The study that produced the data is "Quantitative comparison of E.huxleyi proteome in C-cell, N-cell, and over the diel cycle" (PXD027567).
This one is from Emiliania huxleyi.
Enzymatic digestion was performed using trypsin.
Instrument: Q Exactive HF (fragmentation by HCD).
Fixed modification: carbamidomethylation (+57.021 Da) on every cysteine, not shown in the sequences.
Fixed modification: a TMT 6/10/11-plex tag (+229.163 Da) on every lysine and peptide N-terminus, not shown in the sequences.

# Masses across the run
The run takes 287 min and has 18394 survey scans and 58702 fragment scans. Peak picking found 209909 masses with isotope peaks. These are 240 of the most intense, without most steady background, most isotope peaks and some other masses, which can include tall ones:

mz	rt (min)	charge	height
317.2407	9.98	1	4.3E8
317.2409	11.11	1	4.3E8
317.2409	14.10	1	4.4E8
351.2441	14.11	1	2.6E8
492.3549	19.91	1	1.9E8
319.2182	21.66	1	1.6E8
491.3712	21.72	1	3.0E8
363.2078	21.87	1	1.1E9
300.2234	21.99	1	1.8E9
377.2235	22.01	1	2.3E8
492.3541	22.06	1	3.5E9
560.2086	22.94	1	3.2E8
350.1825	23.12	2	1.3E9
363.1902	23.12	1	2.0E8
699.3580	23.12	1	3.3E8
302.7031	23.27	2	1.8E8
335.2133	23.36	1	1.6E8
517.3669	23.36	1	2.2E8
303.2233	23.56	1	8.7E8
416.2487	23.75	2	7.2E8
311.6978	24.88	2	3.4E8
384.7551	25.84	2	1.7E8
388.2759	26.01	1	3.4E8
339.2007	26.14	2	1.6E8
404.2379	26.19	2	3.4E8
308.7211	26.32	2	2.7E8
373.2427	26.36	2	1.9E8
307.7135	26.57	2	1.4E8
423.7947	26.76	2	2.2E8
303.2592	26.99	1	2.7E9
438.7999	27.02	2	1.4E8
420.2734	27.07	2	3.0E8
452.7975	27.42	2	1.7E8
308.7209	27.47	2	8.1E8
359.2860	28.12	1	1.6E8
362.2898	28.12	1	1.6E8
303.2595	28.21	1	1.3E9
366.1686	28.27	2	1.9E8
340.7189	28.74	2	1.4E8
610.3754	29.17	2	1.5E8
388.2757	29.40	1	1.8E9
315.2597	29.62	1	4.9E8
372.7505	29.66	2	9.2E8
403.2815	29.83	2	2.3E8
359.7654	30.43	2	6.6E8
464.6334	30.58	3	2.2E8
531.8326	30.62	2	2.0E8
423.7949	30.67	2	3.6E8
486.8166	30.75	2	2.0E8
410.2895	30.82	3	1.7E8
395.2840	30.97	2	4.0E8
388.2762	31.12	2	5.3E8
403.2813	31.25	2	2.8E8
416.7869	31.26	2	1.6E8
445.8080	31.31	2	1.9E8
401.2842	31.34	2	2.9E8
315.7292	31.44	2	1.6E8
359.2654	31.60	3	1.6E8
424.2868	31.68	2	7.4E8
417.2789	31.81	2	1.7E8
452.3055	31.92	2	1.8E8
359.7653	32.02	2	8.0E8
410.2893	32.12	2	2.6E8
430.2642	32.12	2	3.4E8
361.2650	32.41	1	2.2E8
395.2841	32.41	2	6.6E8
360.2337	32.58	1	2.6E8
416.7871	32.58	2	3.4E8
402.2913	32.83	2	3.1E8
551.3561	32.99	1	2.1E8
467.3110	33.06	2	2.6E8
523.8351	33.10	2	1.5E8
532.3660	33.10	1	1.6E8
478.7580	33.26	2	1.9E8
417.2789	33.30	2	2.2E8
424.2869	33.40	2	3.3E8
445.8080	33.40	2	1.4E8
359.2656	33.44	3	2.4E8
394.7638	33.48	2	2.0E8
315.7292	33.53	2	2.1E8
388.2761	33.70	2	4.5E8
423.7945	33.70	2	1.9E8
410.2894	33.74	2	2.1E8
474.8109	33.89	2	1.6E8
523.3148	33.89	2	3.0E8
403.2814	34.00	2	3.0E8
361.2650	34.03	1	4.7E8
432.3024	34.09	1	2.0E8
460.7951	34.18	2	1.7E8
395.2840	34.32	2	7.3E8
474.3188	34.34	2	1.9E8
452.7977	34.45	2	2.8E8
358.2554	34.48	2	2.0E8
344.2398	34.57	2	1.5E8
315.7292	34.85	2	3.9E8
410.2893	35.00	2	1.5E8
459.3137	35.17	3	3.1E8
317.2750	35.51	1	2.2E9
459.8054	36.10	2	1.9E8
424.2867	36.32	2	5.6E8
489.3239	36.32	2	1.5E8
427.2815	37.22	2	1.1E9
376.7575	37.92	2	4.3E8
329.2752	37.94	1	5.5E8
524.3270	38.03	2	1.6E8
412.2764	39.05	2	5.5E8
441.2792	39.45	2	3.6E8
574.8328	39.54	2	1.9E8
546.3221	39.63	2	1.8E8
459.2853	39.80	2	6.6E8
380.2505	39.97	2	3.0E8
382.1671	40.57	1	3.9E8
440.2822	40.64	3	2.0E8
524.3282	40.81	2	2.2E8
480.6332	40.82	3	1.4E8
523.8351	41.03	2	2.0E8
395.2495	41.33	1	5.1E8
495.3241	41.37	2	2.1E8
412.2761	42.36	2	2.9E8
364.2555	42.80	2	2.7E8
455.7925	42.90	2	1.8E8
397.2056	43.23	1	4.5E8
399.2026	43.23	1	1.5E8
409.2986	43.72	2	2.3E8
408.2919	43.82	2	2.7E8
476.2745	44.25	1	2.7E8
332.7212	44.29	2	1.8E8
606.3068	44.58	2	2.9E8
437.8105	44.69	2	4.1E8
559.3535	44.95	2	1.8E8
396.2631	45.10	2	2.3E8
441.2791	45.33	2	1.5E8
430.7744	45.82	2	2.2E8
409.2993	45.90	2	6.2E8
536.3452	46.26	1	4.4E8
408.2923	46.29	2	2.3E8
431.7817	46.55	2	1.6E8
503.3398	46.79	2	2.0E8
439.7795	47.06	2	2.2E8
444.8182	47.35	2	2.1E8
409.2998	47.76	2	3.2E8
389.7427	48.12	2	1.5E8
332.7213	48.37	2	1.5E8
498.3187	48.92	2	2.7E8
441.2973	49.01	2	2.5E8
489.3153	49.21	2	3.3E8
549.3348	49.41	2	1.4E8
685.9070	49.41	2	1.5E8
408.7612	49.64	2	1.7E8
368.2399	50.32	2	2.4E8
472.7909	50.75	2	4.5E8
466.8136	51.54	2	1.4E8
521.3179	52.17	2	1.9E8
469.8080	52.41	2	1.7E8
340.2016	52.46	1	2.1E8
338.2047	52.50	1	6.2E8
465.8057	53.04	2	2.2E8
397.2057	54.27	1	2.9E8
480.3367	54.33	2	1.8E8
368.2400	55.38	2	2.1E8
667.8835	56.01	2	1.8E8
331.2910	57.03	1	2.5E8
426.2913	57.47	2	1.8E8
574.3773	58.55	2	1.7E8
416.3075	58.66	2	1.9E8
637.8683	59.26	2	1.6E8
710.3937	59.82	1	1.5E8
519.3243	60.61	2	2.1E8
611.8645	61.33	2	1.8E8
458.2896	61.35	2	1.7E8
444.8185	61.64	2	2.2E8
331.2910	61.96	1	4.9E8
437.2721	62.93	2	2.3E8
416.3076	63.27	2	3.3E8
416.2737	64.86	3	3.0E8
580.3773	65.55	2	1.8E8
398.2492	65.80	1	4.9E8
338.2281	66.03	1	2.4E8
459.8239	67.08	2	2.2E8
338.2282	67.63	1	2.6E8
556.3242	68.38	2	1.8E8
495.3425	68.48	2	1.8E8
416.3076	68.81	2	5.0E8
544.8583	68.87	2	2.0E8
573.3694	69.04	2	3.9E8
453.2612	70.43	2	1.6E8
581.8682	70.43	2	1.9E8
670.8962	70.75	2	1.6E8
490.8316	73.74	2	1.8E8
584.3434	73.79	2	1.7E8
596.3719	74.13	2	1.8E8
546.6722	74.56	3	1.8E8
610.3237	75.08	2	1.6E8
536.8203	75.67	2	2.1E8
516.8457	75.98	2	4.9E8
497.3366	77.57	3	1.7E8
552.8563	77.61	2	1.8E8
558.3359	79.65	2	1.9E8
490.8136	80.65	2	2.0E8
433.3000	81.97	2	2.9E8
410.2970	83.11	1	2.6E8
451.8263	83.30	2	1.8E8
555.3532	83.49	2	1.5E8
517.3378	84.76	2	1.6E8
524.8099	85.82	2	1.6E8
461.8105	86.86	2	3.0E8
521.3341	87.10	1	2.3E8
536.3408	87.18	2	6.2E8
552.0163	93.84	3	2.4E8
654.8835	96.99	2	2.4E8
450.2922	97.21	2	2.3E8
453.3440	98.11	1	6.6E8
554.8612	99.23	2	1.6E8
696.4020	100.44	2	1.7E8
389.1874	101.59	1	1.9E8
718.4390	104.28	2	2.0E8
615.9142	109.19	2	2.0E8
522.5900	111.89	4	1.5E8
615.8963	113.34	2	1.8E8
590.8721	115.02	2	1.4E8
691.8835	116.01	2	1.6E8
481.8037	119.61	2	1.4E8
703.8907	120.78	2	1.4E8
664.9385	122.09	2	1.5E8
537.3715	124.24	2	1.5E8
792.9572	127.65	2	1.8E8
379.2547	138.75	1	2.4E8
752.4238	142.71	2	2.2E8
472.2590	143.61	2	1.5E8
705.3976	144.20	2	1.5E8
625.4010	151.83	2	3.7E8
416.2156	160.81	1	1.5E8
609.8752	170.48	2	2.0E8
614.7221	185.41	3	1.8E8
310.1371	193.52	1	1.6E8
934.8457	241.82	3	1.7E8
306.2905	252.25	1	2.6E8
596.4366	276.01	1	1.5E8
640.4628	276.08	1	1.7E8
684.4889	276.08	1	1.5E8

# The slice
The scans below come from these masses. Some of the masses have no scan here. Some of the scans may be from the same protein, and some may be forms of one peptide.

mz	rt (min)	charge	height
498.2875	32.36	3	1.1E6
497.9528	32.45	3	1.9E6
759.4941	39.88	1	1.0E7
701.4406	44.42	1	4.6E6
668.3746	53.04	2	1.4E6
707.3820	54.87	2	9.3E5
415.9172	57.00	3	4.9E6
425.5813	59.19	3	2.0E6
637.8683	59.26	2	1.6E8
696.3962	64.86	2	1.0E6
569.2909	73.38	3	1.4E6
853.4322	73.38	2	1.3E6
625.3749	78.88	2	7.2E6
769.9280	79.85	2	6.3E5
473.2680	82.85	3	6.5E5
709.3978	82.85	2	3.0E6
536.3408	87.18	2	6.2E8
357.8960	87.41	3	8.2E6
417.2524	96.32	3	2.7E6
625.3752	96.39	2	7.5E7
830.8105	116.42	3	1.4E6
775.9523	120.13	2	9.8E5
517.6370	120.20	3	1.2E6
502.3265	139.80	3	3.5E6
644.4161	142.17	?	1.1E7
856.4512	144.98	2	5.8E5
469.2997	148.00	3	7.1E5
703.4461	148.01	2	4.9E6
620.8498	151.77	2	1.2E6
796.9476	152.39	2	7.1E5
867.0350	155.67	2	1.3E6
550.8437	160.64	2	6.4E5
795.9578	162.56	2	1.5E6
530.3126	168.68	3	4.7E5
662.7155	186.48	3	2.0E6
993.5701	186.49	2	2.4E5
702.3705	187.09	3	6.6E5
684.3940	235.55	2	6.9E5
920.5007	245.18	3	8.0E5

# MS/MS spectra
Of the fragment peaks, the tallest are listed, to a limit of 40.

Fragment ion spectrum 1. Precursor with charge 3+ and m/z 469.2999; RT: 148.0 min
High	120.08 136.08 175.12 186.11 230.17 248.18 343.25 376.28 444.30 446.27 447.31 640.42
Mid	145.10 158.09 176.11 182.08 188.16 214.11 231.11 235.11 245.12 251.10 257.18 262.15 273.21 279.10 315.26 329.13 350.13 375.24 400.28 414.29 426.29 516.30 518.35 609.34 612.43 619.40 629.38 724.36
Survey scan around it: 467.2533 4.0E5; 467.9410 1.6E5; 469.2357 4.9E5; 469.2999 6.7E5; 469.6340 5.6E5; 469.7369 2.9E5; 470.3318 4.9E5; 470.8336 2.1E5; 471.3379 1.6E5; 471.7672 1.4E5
Peptide candidates:
1. LTPVFTAAK | 99%
Ions assigned: imm. F = 120.08; cleaved tag = 230.17; b2 = 444.30; y2 = 447.31; y1 = 376.28; b4 = 640.42; b1 = 343.25; y3 = 518.35; b2-H2O = 426.29; a4 = 612.43; a1 = 315.26; y4 = 619.40

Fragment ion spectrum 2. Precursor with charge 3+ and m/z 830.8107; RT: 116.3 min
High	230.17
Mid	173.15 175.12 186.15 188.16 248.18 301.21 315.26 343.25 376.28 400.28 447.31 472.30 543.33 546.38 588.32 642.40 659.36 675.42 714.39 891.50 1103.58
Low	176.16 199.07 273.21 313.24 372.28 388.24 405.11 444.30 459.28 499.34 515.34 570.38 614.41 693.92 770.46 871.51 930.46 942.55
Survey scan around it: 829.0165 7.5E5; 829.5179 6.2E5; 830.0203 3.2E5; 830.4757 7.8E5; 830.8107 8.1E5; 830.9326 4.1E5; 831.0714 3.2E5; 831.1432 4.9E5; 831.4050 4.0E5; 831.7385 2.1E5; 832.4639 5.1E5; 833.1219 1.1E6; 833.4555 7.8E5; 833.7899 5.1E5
Peptide candidates:
1. LEAVQTASKPDTDEVAK picked at isotope +1 | 99%
Ions assigned: cleaved tag = 230.17; b2 = 472.30; b3 = 543.33; y1 = 376.28; b1 = 343.25; y2 = 447.31; b4 = 642.40; a1 = 315.26; y6 = 891.50; y4 = 675.42; y8 = 1103.58; y3 = 546.38; a4 = 614.41; a2 = 444.30; a3 = 515.34; b9++ = 693.92; b6 = 871.51; b7 = 942.55; b5 = 770.46

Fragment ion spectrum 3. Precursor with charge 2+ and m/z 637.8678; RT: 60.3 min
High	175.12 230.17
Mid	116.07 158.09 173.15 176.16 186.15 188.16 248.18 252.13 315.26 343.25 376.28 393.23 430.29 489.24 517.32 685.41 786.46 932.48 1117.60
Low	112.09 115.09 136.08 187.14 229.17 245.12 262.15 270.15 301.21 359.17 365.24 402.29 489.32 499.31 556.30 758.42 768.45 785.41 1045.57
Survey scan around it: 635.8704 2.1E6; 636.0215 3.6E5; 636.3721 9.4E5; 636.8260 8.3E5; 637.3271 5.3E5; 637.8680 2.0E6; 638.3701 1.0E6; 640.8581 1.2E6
Peptide candidates:
1. LSSPATLNSR | 99%
Ions assigned: cleaved tag = 230.17; y1 = 175.12; a1 = 315.26; b1 = 343.25; y1-NH3 = 158.09; b3 = 517.32; b2 = 430.29; y9 = 932.48; b5 = 685.41; b6 = 786.46; internal PAT-H2O = 252.13; y7 = 758.42; b3-H2O = 499.31; imm. R-NH3 = 112.09; a3 = 489.32; internal PAT = 270.15; y3-NH3 = 359.17; b6-H2O = 768.45; y2-NH3 = 245.12; y2 = 262.15; a2 = 402.29

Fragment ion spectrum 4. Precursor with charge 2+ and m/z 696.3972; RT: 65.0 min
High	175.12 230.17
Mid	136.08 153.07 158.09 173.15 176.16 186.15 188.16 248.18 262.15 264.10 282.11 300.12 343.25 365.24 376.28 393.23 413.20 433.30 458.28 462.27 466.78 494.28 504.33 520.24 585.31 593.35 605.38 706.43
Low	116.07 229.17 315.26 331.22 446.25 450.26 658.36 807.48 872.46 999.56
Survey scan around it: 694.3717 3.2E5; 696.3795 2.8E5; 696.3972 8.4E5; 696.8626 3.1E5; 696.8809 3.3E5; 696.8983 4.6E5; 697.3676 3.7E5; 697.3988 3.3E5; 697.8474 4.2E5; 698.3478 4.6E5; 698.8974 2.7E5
Peptide candidates:
1. YTVITPANQR | 99%
Ions assigned: cleaved tag = 230.17; y1 = 175.12; b1 = 393.23; y1-NH3 = 158.09; b3 = 593.35; b2 = 494.28; b4 = 706.43; a1 = 365.24; imm. Y = 136.08; y5 = 585.31; b5 = 807.48; y9 = 999.56

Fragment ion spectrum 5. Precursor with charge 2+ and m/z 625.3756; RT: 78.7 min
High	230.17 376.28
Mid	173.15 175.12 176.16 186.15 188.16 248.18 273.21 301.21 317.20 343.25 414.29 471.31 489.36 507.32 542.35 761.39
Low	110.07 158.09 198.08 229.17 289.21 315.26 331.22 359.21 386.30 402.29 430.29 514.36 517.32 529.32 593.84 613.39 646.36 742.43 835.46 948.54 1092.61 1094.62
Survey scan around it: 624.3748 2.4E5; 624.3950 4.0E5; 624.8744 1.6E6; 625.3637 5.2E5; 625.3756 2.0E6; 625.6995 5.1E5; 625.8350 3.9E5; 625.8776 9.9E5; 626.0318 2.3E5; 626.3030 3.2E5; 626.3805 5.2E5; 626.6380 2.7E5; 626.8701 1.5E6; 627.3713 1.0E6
Peptide candidates:
1. SLDTDLK | 98%
Ions assigned: cleaved tag = 230.17; y1 = 376.28; y2 = 489.36; b1 = 317.20; b5 = 761.39; b2 = 430.29; a1 = 289.21; a2 = 402.29; a3 = 517.32; b4 = 646.36

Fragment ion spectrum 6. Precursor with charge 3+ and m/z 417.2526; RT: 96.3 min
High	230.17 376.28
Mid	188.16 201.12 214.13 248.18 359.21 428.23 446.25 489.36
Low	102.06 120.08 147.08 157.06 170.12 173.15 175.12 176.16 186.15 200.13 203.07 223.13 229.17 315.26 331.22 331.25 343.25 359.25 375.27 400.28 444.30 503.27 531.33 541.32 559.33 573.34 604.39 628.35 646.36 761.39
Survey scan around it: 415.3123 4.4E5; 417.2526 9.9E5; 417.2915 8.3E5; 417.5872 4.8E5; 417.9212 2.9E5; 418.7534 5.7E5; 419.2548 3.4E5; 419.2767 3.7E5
Same neutral mass as scan 5, at another charge, but 18 min later. Recurring here: scan 5's b4, b5, y1 and y2.
Peptide candidates:
1. SLDTDLK | 90%
Ions assigned: cleaved tag = 230.17; y1 = 376.28; y2 = 489.36; b5 = 761.39; y3 = 604.39; y1-NH3 = 359.25; b4-H2O = 628.35; b4 = 646.36

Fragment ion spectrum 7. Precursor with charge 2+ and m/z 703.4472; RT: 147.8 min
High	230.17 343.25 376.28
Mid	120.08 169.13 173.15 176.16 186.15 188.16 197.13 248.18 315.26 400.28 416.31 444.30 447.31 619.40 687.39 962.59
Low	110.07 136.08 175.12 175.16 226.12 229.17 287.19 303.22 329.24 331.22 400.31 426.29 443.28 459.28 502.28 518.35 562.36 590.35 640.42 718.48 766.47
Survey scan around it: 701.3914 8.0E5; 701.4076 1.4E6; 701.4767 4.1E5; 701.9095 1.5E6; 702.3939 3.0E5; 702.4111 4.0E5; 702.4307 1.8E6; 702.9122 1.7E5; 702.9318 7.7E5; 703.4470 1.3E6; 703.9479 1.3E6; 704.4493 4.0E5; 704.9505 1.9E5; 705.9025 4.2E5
Same neutral mass as scan 1, at another charge and at about the same time. Shared peaks include that scan's b1, b2, b4, y1, y2, y3 and y4.
Peptide candidates:
1. LTPVFTAAK | 99%
Ions assigned: cleaved tag = 230.17; y1 = 376.28; b1 = 343.25; a1 = 315.26; b2 = 444.30; y2 = 447.31; imm. F = 120.08; y7 = 962.59; y4 = 619.40; a2 = 416.31; y3 = 518.35; y5 = 766.47; b4 = 640.42; b2-H2O = 426.29

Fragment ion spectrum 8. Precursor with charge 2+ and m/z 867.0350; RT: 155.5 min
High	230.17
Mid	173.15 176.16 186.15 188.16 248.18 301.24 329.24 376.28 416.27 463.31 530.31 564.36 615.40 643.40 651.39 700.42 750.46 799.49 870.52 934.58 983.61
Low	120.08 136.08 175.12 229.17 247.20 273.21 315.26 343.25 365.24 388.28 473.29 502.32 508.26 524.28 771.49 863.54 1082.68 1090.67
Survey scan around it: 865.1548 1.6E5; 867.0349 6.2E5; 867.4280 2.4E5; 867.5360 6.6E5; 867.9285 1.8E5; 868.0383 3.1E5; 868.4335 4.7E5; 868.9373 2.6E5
Peptide candidates:
1. VGVLAHGARLAAAAAR | 40%
2. something unlisted | 60%
Ions assigned: cleaved tag = 230.17; a1 = 301.24; b1 = 329.24; b13-NH3++ = 700.42; y9 = 870.52; y6 = 530.31; y7 = 643.40; y8 = 799.49; b8 = 934.58; y1 = 175.12; b7 = 863.54; b9 = 1090.67

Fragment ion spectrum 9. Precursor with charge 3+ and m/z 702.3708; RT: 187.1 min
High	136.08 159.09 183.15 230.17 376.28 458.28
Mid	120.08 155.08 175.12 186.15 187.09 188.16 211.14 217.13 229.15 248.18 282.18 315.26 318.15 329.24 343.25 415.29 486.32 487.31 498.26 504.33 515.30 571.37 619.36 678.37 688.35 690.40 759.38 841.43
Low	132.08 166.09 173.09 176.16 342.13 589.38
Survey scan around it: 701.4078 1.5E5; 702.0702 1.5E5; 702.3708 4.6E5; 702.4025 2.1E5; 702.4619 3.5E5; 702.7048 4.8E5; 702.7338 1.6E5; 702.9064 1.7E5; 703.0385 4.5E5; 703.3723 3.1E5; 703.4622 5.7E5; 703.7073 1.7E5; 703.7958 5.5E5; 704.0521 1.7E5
Peptide candidates:
1. GTNADAWEDLLADQK | 90%
Ions assigned: cleaved tag = 230.17; imm. W = 159.09; y1 = 376.28; y2 = 504.33; b6 = 759.38; b5 = 688.35; y2-NH3 = 487.31; y2-H2O = 486.32; y3 = 619.36; y4 = 690.40

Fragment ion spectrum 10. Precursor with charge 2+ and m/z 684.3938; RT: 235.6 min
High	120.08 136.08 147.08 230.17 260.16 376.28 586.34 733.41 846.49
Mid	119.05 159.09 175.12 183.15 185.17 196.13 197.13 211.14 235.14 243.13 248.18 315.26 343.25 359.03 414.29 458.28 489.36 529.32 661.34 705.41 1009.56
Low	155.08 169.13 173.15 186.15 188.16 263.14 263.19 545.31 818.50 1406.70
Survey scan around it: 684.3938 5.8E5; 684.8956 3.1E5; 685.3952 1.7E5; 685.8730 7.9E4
Peptide candidates:
1. LDAGFLYVLQ | 99%
Ions assigned: imm. Y = 136.08; y1 = 147.08; b5 = 733.41; cleaved tag = 230.17; imm. F = 120.08; b6 = 846.49; y2 = 260.16; b4 = 586.34; a5 = 705.41; b2 = 458.28; y2-NH3 = 243.13; b7 = 1009.56; b1 = 343.25; b3 = 529.32; internal YV-CO = 235.14; a1 = 315.26; a6 = 818.50; internal YV = 263.14

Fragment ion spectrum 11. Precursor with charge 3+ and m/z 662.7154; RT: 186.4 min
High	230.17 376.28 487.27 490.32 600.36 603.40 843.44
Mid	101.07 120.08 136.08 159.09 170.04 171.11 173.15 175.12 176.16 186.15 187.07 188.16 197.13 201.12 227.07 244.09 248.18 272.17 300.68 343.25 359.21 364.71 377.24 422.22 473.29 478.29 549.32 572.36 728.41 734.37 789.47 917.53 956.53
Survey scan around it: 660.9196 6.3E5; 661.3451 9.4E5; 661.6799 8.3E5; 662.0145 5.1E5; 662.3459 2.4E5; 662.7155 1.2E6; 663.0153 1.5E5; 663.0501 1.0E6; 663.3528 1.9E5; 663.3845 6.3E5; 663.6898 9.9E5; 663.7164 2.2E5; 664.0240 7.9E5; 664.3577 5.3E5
Peptide candidates:
1. EQLQDLLGAGEINK | 99%
Ions assigned: cleaved tag = 230.17; b5 = 843.44; y1 = 376.28; y2 = 490.32; b2 = 487.27; y3 = 603.40; b3 = 600.36; b6 = 956.53; internal GE = 187.07; internal QD = 244.09; y2-NH3 = 473.29; b1 = 359.21; y5 = 789.47; b4 = 728.41; imm. Q = 101.07; y7 = 917.53; internal LG = 171.11

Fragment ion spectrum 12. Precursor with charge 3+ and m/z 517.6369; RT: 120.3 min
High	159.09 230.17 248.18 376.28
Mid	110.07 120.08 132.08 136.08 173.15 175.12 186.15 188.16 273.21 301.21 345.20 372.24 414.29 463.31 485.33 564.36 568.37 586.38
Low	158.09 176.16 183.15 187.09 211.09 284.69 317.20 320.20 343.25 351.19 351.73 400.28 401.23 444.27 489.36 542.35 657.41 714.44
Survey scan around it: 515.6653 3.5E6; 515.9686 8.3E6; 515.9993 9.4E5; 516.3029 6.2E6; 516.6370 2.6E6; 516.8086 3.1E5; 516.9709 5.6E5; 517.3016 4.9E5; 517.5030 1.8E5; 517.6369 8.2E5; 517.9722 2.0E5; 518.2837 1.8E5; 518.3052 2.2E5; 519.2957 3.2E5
Peptide candidates:
1. AALTAGSWTSK | 99%
Ions assigned: cleaved tag = 230.17; imm. W = 159.09; y1 = 376.28; y2 = 463.31; y3 = 564.36; b2 = 372.24; b1 = 301.21; b3 = 485.33; b4 = 586.38; b4-H2O = 568.37; a1 = 273.21; b6 = 714.44; b5 = 657.41

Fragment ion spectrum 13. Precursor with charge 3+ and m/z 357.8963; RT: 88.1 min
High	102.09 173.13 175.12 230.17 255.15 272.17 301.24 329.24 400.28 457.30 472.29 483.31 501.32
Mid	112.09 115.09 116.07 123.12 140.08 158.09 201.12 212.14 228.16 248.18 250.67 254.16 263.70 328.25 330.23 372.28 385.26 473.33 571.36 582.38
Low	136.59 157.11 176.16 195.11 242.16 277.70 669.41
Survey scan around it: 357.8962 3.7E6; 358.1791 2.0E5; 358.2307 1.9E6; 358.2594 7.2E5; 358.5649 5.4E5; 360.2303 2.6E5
Peptide candidates:
1. VATVSLPR | 99%
Ions assigned: b2 = 400.28; y4 = 472.29; b1 = 329.24; y2 = 272.17; cleaved tag = 230.17; y2-NH3 = 255.15; y1 = 175.12; b3 = 501.32; b3-H2O = 483.31; internal TV-CO = 173.13; a1 = 301.24; y1-NH3 = 158.09; y3 = 385.26; a3 = 473.33; a2 = 372.28; y2-H2O = 254.16; y5 = 571.36; internal TV = 201.12; imm. R-NH3 = 112.09; b4-H2O = 582.38; y1-H2O = 157.11; b5-H2O = 669.41; y2++ = 136.59

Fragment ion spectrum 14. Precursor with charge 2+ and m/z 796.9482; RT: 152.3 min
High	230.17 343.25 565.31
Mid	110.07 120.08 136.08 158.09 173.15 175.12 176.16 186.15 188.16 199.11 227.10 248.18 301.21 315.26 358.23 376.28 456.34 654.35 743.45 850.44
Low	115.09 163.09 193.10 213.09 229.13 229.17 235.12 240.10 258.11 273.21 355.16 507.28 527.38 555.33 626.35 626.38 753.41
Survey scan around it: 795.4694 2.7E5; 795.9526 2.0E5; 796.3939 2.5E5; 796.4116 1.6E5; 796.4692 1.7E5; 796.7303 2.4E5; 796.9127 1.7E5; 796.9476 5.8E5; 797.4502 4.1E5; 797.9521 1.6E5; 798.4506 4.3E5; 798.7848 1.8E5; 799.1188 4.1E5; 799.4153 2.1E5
Peptide candidates:
1. LIATDVADGYVAR | 99%
Ions assigned: cleaved tag = 230.17; y5 = 565.31; b1 = 343.25; y1 = 175.12; a1 = 315.26; imm. Y = 136.08; b2 = 456.34; b5 = 743.45; y8 = 850.44; y1-NH3 = 158.09; b3 = 527.38; y2-NH3 = 229.13

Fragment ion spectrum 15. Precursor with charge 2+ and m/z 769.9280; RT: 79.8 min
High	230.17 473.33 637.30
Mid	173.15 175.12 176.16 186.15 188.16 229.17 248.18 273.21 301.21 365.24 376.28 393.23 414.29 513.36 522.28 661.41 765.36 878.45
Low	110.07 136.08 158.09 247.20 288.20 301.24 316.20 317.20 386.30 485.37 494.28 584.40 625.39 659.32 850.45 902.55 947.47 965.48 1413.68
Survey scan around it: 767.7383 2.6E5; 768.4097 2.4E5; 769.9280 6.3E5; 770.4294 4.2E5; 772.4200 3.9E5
Peptide candidates:
1. YEDQLSTPK | 99%
Ions assigned: cleaved tag = 230.17; y2 = 473.33; b3 = 637.30; y1 = 376.28; b1 = 393.23; b4 = 765.36; b2 = 522.28; a1 = 365.24; y4 = 661.41; b5 = 878.45; a2 = 494.28; b6 = 965.48; imm. Y = 136.08; a5 = 850.45; b6-H2O = 947.47; y6 = 902.55

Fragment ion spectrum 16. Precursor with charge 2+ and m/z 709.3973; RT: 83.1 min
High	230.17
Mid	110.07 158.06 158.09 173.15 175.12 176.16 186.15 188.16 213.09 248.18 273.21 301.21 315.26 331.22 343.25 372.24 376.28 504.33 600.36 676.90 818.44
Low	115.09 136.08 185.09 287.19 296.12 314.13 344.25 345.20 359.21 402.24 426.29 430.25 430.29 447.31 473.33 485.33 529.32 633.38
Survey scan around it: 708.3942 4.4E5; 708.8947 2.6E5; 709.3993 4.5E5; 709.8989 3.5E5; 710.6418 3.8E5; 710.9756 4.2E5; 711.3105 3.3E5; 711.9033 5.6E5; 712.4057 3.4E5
Peptide candidates:
1. AAIDSTVEQVR | 99%
Ions assigned: cleaved tag = 230.17; y1 = 175.12; b1 = 301.21; a1 = 273.21; b4 = 600.36; b2 = 372.24; y1-NH3 = 158.09; y7 = 818.44; b3 = 485.33; y3 = 402.24; a2 = 344.25

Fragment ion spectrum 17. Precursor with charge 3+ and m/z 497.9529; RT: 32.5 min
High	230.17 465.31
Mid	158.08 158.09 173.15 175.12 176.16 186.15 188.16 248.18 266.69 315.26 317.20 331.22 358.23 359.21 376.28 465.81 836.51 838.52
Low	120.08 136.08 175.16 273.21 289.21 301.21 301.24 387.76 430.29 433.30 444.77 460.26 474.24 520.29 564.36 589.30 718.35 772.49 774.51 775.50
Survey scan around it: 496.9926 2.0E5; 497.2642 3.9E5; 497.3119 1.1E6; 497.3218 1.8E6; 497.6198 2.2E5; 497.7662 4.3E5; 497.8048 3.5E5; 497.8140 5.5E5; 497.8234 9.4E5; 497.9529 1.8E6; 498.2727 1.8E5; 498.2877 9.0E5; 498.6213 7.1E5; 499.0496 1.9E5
Peptide candidates:
1. TEEELEKR | 99%
Ions assigned: cleaved tag = 230.17; y1 = 175.12; y2++ = 266.69; y1-NH3 = 158.09; b1 = 331.22; y4++ = 387.76; b3 = 589.30; b2 = 460.26; y4 = 774.51; b4 = 718.35

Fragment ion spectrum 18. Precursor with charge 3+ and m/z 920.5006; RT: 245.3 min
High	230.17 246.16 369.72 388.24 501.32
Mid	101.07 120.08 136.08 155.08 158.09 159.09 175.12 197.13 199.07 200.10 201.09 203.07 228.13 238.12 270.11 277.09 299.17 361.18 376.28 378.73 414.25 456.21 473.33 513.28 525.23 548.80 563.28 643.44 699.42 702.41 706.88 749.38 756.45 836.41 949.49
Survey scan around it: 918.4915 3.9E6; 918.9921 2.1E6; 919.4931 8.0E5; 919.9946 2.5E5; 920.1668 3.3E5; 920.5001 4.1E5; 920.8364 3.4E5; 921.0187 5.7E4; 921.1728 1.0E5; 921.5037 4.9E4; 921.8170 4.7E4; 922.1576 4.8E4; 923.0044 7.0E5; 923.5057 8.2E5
Peptide candidates:
1. SAIPTGAESAVQAVQAVLSSVTTDAR picked at isotope +1 | 90%
Ions assigned: b3 = 501.32; y2 = 246.16; b2 = 388.24; cleaved tag = 230.17; y1 = 175.12; internal AVQ = 299.17; internal VQ = 228.13; internal QA = 200.10; b6 = 756.45; y5 = 563.28; a3 = 473.33; imm. Q = 101.07; y3 = 361.18; internal PTGAE = 456.21; y7 = 749.38; y9 = 949.49; y1-NH3 = 158.09; b5 = 699.42; internal AE = 201.09; y8 = 836.41

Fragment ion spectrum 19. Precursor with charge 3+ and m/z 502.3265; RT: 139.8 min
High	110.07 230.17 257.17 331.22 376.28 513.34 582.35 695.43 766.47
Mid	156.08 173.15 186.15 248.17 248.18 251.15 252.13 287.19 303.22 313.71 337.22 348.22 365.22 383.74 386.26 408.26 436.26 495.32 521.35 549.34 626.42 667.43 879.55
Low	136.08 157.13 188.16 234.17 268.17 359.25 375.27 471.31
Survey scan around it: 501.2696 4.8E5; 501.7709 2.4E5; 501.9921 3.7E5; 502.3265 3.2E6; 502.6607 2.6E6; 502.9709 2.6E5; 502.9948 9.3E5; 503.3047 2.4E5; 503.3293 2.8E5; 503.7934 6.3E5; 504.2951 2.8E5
Peptide candidates:
1. TPPGLALLHK | 99%
Ions assigned: y1 = 376.28; cleaved tag = 230.17; y2++ = 257.17; y2 = 513.34; imm. H = 110.07; b4 = 582.35; b1 = 331.22; b6 = 766.47; b5 = 695.43; internal PPGLA = 436.26; y3 = 626.42; internal PPGL = 365.22; a5 = 667.43; internal PPGLAL = 549.34; a1 = 303.22; internal PPG = 252.13; internal LH = 251.15; b7 = 879.55; y3++ = 313.71; y2-H2O = 495.32; y1-NH3 = 359.25; internal PGL = 268.17

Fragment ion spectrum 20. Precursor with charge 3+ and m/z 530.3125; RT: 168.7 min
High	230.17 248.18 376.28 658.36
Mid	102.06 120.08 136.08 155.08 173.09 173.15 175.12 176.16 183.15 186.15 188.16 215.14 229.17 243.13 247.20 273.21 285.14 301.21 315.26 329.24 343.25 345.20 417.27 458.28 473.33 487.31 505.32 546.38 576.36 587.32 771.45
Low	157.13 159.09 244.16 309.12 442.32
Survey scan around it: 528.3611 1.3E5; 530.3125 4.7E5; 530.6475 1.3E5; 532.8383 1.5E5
Peptide candidates:
1. IDEALLEAEK | 99%
Ions assigned: cleaved tag = 230.17; y1 = 376.28; b4 = 658.36; b3 = 587.32; b5 = 771.45; y3 = 576.36; y2 = 505.32; b2 = 458.28; b1 = 343.25; imm. E = 102.06; y2-H2O = 487.31; internal LE = 243.13; internal LE-CO = 215.14; a1 = 315.26; y2-H2O++ = 244.16

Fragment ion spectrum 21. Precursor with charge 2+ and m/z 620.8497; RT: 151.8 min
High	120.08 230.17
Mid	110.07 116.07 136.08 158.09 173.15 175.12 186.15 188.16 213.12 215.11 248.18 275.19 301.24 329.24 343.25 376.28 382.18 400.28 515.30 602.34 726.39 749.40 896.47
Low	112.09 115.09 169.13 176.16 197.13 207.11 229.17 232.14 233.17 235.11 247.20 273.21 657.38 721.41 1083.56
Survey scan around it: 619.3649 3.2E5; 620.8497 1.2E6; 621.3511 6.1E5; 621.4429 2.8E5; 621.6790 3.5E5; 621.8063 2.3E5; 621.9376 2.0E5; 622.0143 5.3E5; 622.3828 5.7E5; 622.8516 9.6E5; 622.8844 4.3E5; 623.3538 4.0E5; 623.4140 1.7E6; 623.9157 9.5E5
Peptide candidates:
1. VADSFFIGR | 99%
Ions assigned: cleaved tag = 230.17; imm. F = 120.08; y1 = 175.12; b3 = 515.30; a1 = 301.24; b1 = 329.24; y6 = 726.39; y1-NH3 = 158.09; b5 = 749.40; b4 = 602.34; b6 = 896.47; b2 = 400.28; internal SFF = 382.18; y2-NH3 = 215.11; y2 = 232.14; a5 = 721.41; imm. R-NH3 = 112.09; internal SF = 235.11; internal SF-CO = 207.11

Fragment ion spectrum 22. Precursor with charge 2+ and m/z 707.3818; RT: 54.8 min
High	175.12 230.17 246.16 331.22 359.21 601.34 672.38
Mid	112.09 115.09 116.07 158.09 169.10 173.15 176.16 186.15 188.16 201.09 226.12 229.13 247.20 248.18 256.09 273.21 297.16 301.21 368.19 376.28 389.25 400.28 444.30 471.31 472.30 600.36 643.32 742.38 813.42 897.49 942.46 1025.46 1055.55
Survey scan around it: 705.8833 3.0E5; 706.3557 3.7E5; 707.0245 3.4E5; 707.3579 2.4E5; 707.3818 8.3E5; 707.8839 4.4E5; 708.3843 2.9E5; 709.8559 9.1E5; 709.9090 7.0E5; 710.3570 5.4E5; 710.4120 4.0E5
Peptide candidates:
1. ELEAPAGAAEAR | 99%
Ions assigned: cleaved tag = 230.17; y2 = 246.16; b1 = 359.21; y1 = 175.12; b3 = 601.34; a1 = 331.22; b4 = 672.38; y1-NH3 = 158.09; b2 = 472.30; internal PAG = 226.12; y9 = 813.42; y8 = 742.38; y2-NH3 = 229.13; internal APAG = 297.16; a2 = 444.30; internal EA = 201.09; internal AP = 169.10; y11 = 1055.55; b7 = 897.49; imm. R-NH3 = 112.09; y10 = 942.46; internal PAGAA = 368.19

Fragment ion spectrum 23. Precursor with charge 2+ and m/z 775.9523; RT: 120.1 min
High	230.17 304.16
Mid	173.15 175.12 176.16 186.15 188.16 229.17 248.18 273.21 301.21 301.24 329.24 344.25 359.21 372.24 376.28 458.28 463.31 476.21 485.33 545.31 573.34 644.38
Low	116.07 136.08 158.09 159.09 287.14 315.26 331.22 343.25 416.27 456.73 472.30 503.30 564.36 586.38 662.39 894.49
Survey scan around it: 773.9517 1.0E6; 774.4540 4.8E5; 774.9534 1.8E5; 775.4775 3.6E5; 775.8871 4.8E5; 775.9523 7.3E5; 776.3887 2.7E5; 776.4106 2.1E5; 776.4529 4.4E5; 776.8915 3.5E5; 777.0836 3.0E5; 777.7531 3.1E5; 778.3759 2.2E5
Same neutral mass as scan 12, in a different charge state and at about the same time. Recurring here: scan 12's b1, b2, b3, b4, y1, y2 and y3.
Peptide candidates:
1. AALTAGSWTSK | 99%
Ions assigned: cleaved tag = 230.17; b1 = 301.21; b2 = 372.24; y1 = 376.28; a1 = 273.21; b3 = 485.33; y2 = 463.31; a2 = 344.25; b4 = 586.38; y3 = 564.36; imm. W = 159.09; y6 = 894.49

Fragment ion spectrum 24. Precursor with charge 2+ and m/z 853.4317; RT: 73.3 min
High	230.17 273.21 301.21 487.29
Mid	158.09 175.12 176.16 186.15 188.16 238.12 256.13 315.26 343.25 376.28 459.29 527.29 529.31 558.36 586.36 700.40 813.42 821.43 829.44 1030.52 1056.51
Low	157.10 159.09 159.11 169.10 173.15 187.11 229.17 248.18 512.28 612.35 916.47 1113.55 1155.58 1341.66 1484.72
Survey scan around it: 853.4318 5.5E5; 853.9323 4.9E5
Peptide candidates:
1. AWVNESNM[+15.9949]PASVR | 99%
Ions assigned: cleaved tag = 230.17; b1 = 301.21; a1 = 273.21; b2 = 487.29; parent-CH4SO++ = 821.43; y1 = 175.12; b3 = 586.36; a2 = 459.29; y10-CH4SO = 1056.51; b4 = 700.40; y5 = 529.31; y8-CH4SO = 813.42; b7 = 1030.52; y1-NH3 = 158.09; b5 = 829.44; a3 = 558.36; internal PAS-H2O = 238.12; internal PAS = 256.13; y6-CH4SO = 612.35; y5-NH3 = 512.28; imm. W = 159.09; internal SV = 187.11; b8-CH4SO = 1113.55; internal SV-CO = 159.11; y12-CH4SO = 1341.66; b6 = 916.47; internal PA = 169.10; y11-CH4SO = 1155.58

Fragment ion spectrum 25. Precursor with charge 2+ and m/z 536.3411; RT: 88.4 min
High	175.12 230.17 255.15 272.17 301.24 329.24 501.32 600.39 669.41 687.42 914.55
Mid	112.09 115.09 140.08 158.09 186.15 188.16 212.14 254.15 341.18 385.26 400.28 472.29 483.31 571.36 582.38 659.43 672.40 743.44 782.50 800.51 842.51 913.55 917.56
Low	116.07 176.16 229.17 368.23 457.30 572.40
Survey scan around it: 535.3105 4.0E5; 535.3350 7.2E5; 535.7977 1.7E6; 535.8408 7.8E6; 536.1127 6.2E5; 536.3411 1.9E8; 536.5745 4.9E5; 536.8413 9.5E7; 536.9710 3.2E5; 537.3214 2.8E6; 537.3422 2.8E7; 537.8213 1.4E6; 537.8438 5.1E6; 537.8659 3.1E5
The same neutral mass as scan 13, in a different charge state and at about the same time. The peaks in common include that scan's b1, b2, b3, y1, y2, y3, y4 and y5.
Peptide candidates:
1. VATVSLPR | 99%
Ions assigned: cleaved tag = 230.17; y2-NH3 = 255.15; b5 = 687.42; b3 = 501.32; y1 = 175.12; b1 = 329.24; b5-H2O = 669.41; a1 = 301.24; y2 = 272.17; b4 = 600.39; b2 = 400.28; y7 = 743.44; y1-NH3 = 158.09; imm. R-NH3 = 112.09; b3-H2O = 483.31; b4-H2O = 582.38; b6-H2O = 782.50; y6 = 672.40; y4 = 472.29; y3 = 385.26; b6 = 800.51; a5 = 659.43; y5 = 571.36; a4 = 572.40; y3-NH3 = 368.23

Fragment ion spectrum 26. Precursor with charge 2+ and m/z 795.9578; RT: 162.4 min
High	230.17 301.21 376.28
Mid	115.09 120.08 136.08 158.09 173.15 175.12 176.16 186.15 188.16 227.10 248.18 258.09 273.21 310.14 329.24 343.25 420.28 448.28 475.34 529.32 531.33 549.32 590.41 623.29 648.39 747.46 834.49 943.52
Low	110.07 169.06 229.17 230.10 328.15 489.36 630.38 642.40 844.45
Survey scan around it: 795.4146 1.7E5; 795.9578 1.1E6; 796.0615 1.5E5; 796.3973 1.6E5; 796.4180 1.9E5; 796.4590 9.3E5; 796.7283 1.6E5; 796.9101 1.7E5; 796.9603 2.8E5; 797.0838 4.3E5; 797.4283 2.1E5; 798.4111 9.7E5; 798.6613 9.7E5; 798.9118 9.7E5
Peptide candidates:
1. AFTVVSPETLAAR | 99%
Ions assigned: cleaved tag = 230.17; b1 = 301.21; y1 = 175.12; a1 = 273.21; b3 = 549.32; b4 = 648.39; b2 = 448.28; imm. F = 120.08; internal PET-H2O = 310.14; b5 = 747.46; b6 = 834.49; y1-NH3 = 158.09; y9 = 943.52; a2 = 420.28; y5 = 531.33; internal PET = 328.15; b4-H2O = 630.38; y8 = 844.45

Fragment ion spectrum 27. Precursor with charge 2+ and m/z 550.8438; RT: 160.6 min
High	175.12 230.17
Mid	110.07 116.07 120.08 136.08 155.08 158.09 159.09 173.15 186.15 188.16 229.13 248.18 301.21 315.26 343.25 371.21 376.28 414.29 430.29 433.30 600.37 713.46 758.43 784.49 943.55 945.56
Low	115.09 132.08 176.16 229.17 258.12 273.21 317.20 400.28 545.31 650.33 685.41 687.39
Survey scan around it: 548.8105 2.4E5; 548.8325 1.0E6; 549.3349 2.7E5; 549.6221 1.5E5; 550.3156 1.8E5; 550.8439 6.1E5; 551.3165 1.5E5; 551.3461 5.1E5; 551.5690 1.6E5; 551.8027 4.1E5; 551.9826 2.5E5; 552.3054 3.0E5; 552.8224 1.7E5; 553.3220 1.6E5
Peptide candidates:
1. LAWLAAAR | 99%
Ions assigned: cleaved tag = 230.17; y1 = 175.12; imm. W = 159.09; b1 = 343.25; b3 = 600.37; b2 = 414.29; y1-NH3 = 158.09; a1 = 315.26; b4 = 713.46; b5 = 784.49; y4-NH3 = 371.21; y7 = 758.43; y2-NH3 = 229.13; y6 = 687.39

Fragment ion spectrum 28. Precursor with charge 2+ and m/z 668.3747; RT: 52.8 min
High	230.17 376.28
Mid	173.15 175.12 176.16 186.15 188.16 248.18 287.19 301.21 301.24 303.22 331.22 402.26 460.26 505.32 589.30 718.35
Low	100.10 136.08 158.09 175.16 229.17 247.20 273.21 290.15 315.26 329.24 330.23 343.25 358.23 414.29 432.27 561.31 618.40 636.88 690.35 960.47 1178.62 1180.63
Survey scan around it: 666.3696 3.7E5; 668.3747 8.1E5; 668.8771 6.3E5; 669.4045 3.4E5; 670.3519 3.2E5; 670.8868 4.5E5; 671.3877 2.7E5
Relative to scan 17, this peptide measures about 156.10 Da lighter. The peaks in common include scan 17's b1, b2, b3 and b4. Moved by the same mass: that scan's y4 to 618.40 (y3 here).
Peptide candidates:
1. TEEELEK | 99%
Ions assigned: cleaved tag = 230.17; y1 = 376.28; b1 = 331.22; b4 = 718.35; b3 = 589.30; b2 = 460.26; a1 = 303.22; y2 = 505.32; a2 = 432.27; y3 = 618.40; b6 = 960.47; a4 = 690.35; a3 = 561.31

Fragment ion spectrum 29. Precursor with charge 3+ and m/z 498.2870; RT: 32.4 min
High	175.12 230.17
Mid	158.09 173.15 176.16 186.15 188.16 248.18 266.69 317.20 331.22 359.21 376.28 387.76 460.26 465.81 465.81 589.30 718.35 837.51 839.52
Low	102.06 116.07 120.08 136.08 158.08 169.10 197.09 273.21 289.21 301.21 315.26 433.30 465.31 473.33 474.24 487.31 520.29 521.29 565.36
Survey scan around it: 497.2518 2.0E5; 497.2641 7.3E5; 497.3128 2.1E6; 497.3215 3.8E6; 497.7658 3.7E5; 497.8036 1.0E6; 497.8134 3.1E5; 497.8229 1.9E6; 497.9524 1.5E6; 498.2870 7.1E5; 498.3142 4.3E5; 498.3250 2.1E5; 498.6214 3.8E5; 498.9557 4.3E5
Peptide candidates:
1. TEEELEKR picked at isotope +1 | 99%
Ions assigned: cleaved tag = 230.17; y1 = 175.12; y2++ = 266.69; b3 = 589.30; y1-NH3 = 158.09; b1 = 331.22; b4 = 718.35; b2 = 460.26; y4++ = 387.76; imm. E = 102.06

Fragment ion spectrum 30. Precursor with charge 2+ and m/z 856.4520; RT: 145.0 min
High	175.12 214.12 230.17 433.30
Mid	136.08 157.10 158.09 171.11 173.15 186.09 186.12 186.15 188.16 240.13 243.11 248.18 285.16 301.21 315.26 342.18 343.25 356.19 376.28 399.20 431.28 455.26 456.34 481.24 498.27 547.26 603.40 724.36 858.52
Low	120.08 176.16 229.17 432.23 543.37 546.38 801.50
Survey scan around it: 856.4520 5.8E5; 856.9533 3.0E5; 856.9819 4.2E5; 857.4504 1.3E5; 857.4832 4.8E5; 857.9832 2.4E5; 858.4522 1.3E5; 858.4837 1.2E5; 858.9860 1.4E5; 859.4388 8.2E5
Peptide candidates:
1. LISCVGESGLYER | 70%
2. something unlisted | 30%
Ions assigned: cleaved tag = 230.17; y1 = 175.12; b1 = 343.25; a1 = 315.26; imm. Y = 136.08; b2 = 456.34; y1-NH3 = 158.09; y6 = 724.36; b3 = 543.37

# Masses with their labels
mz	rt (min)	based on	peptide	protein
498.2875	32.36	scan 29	TEEELEKR picked at isotope +1	Uncharacterized protein (R1B6N4)
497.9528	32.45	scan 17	TEEELEKR	Uncharacterized protein (R1B6N4)
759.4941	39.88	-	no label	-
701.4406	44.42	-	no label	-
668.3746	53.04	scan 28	TEEELEK	Uncharacterized protein (R1B6N4)
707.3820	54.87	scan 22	ELEAPAGAAEAR	Uncharacterized protein (A0A7S3WGX2)
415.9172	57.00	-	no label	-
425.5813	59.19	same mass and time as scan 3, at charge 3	LSSPATLNSR	Trypsin (P00761) of Sus scrofa, a contaminant
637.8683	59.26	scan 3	LSSPATLNSR	Trypsin (P00761) of Sus scrofa, a contaminant
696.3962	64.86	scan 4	YTVITPANQR	Uncharacterized protein (A0A7S3WGX2)
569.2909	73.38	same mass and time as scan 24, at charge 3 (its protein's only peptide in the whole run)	AWVNESNM[+15.9949]PASVR	Uncharacterized protein (R1FLI5) (rests on one peptide)
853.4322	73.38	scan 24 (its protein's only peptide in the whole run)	AWVNESNM[+15.9949]PASVR	Uncharacterized protein (R1FLI5) (rests on one peptide)
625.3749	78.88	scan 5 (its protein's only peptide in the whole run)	SLDTDLK	Uncharacterized protein (R1CX22) (rests on one peptide)
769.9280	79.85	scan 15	YEDQLSTPK	Uncharacterized protein (A0A7S3WGX2)
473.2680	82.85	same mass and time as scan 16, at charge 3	AAIDSTVEQVR	Uncharacterized protein (R1B6N4)
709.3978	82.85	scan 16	AAIDSTVEQVR	Uncharacterized protein (R1B6N4)
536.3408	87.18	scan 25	VATVSLPR	Trypsin (P00761) of Sus scrofa, a contaminant
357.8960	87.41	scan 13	VATVSLPR	Trypsin (P00761) of Sus scrofa, a contaminant
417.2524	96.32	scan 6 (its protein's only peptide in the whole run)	SLDTDLK	Uncharacterized protein (R1CX22) (rests on one peptide)
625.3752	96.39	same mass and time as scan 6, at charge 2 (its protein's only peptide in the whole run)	SLDTDLK	Uncharacterized protein (R1CX22) (rests on one peptide)
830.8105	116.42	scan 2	LEAVQTASKPDTDEVAK picked at isotope +1	Uncharacterized protein (R1B6N4)
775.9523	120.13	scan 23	AALTAGSWTSK	CSN8/PSMD8/EIF3K domain-containing protein (A0A6V2RTM0)
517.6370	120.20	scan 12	AALTAGSWTSK	CSN8/PSMD8/EIF3K domain-containing protein (A0A6V2RTM0)
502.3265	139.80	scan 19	TPPGLALLHK	Uncharacterized protein (R1B6N4)
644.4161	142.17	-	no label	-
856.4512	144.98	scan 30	LISCVGESGLYER (uncertain)	Uncharacterized protein (R1E5J7), if the peptide is right
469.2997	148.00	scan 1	LTPVFTAAK	Uncharacterized protein (R1B6N4)
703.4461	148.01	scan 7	LTPVFTAAK	Uncharacterized protein (R1B6N4)
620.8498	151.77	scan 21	VADSFFIGR	Uncharacterized protein (A0A7S3WGX2)
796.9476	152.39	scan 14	LIATDVADGYVAR	ArsA/GET3 Anion-transporting ATPase-like domain-containing protein (R1FYY7)
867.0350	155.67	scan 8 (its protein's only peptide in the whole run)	VGVLAHGARLAAAAAR (only a guess)	SAP domain-containing protein (A0A7S3RSM0), if the peptide is right (rests on one peptide)
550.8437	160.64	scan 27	LAWLAAAR	Uncharacterized protein (R1E5J7)
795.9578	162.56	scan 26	AFTVVSPETLAAR	CSN8/PSMD8/EIF3K domain-containing protein (A0A6V2RTM0)
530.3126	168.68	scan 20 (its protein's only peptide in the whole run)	IDEALLEAEK	Amine oxidase domain-containing protein (R1EZC4) (rests on one peptide)
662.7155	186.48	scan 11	EQLQDLLGAGEINK	Uncharacterized protein (R1B6N4)
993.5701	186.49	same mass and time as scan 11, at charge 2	EQLQDLLGAGEINK	Uncharacterized protein (R1B6N4)
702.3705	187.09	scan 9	GTNADAWEDLLADQK	ArsA/GET3 Anion-transporting ATPase-like domain-containing protein (R1FYY7)
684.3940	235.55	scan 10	LDAGFLYVLQ	Uncharacterized protein (R1B6N4)
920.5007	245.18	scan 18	SAIPTGAESAVQAVQAVLSSVTTDAR picked at isotope +1	Uncharacterized protein (R1E5J7)

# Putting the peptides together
- Scans 1, 2, 7, 10, 11, 16, 17, 19, 28 and 29: 8 peptides of Uncharacterized protein (EMIHUDRAFT_198889, R1B6N4). These scans cover residues 71-87, 108-121, 135-144, 162-179, 266-276 and 294-302 of its 310 residues.
- Scans 3, 13 and 25: 2 peptides of Trypsin (P00761, Sus scrofa), a common contaminant. These scans cover residues 98-115 of its 231 residues.
- Scans 4, 15, 21 and 22: 4 peptides of Uncharacterized protein (EHUX00137_LOCUS22224, A0A7S3WGX2). These scans cover residues 107-115, 201-212, 219-228 and 268-276 of its 278 residues.
- Scans 9 and 14: 2 peptides of ArsA/GET3 Anion-transporting ATPase-like domain-containing protein (EMIHUDRAFT_224177, R1FYY7). These scans cover residues 321-335 and 586-598 of its 653 residues.
- Scans 12, 23 and 26: 2 peptides of CSN8/PSMD8/EIF3K domain-containing protein (EHUX00137_LOCUS20526, A0A6V2RTM0). These scans cover residues 108-118 and 142-154 of its 213 residues.
- Scans 18 and 27: 2 peptides of Uncharacterized protein (EMIHUDRAFT_349998, R1E5J7). These scans cover residues 14-39 and 251-258 of its 289 residues. Scan 30 may belong here too.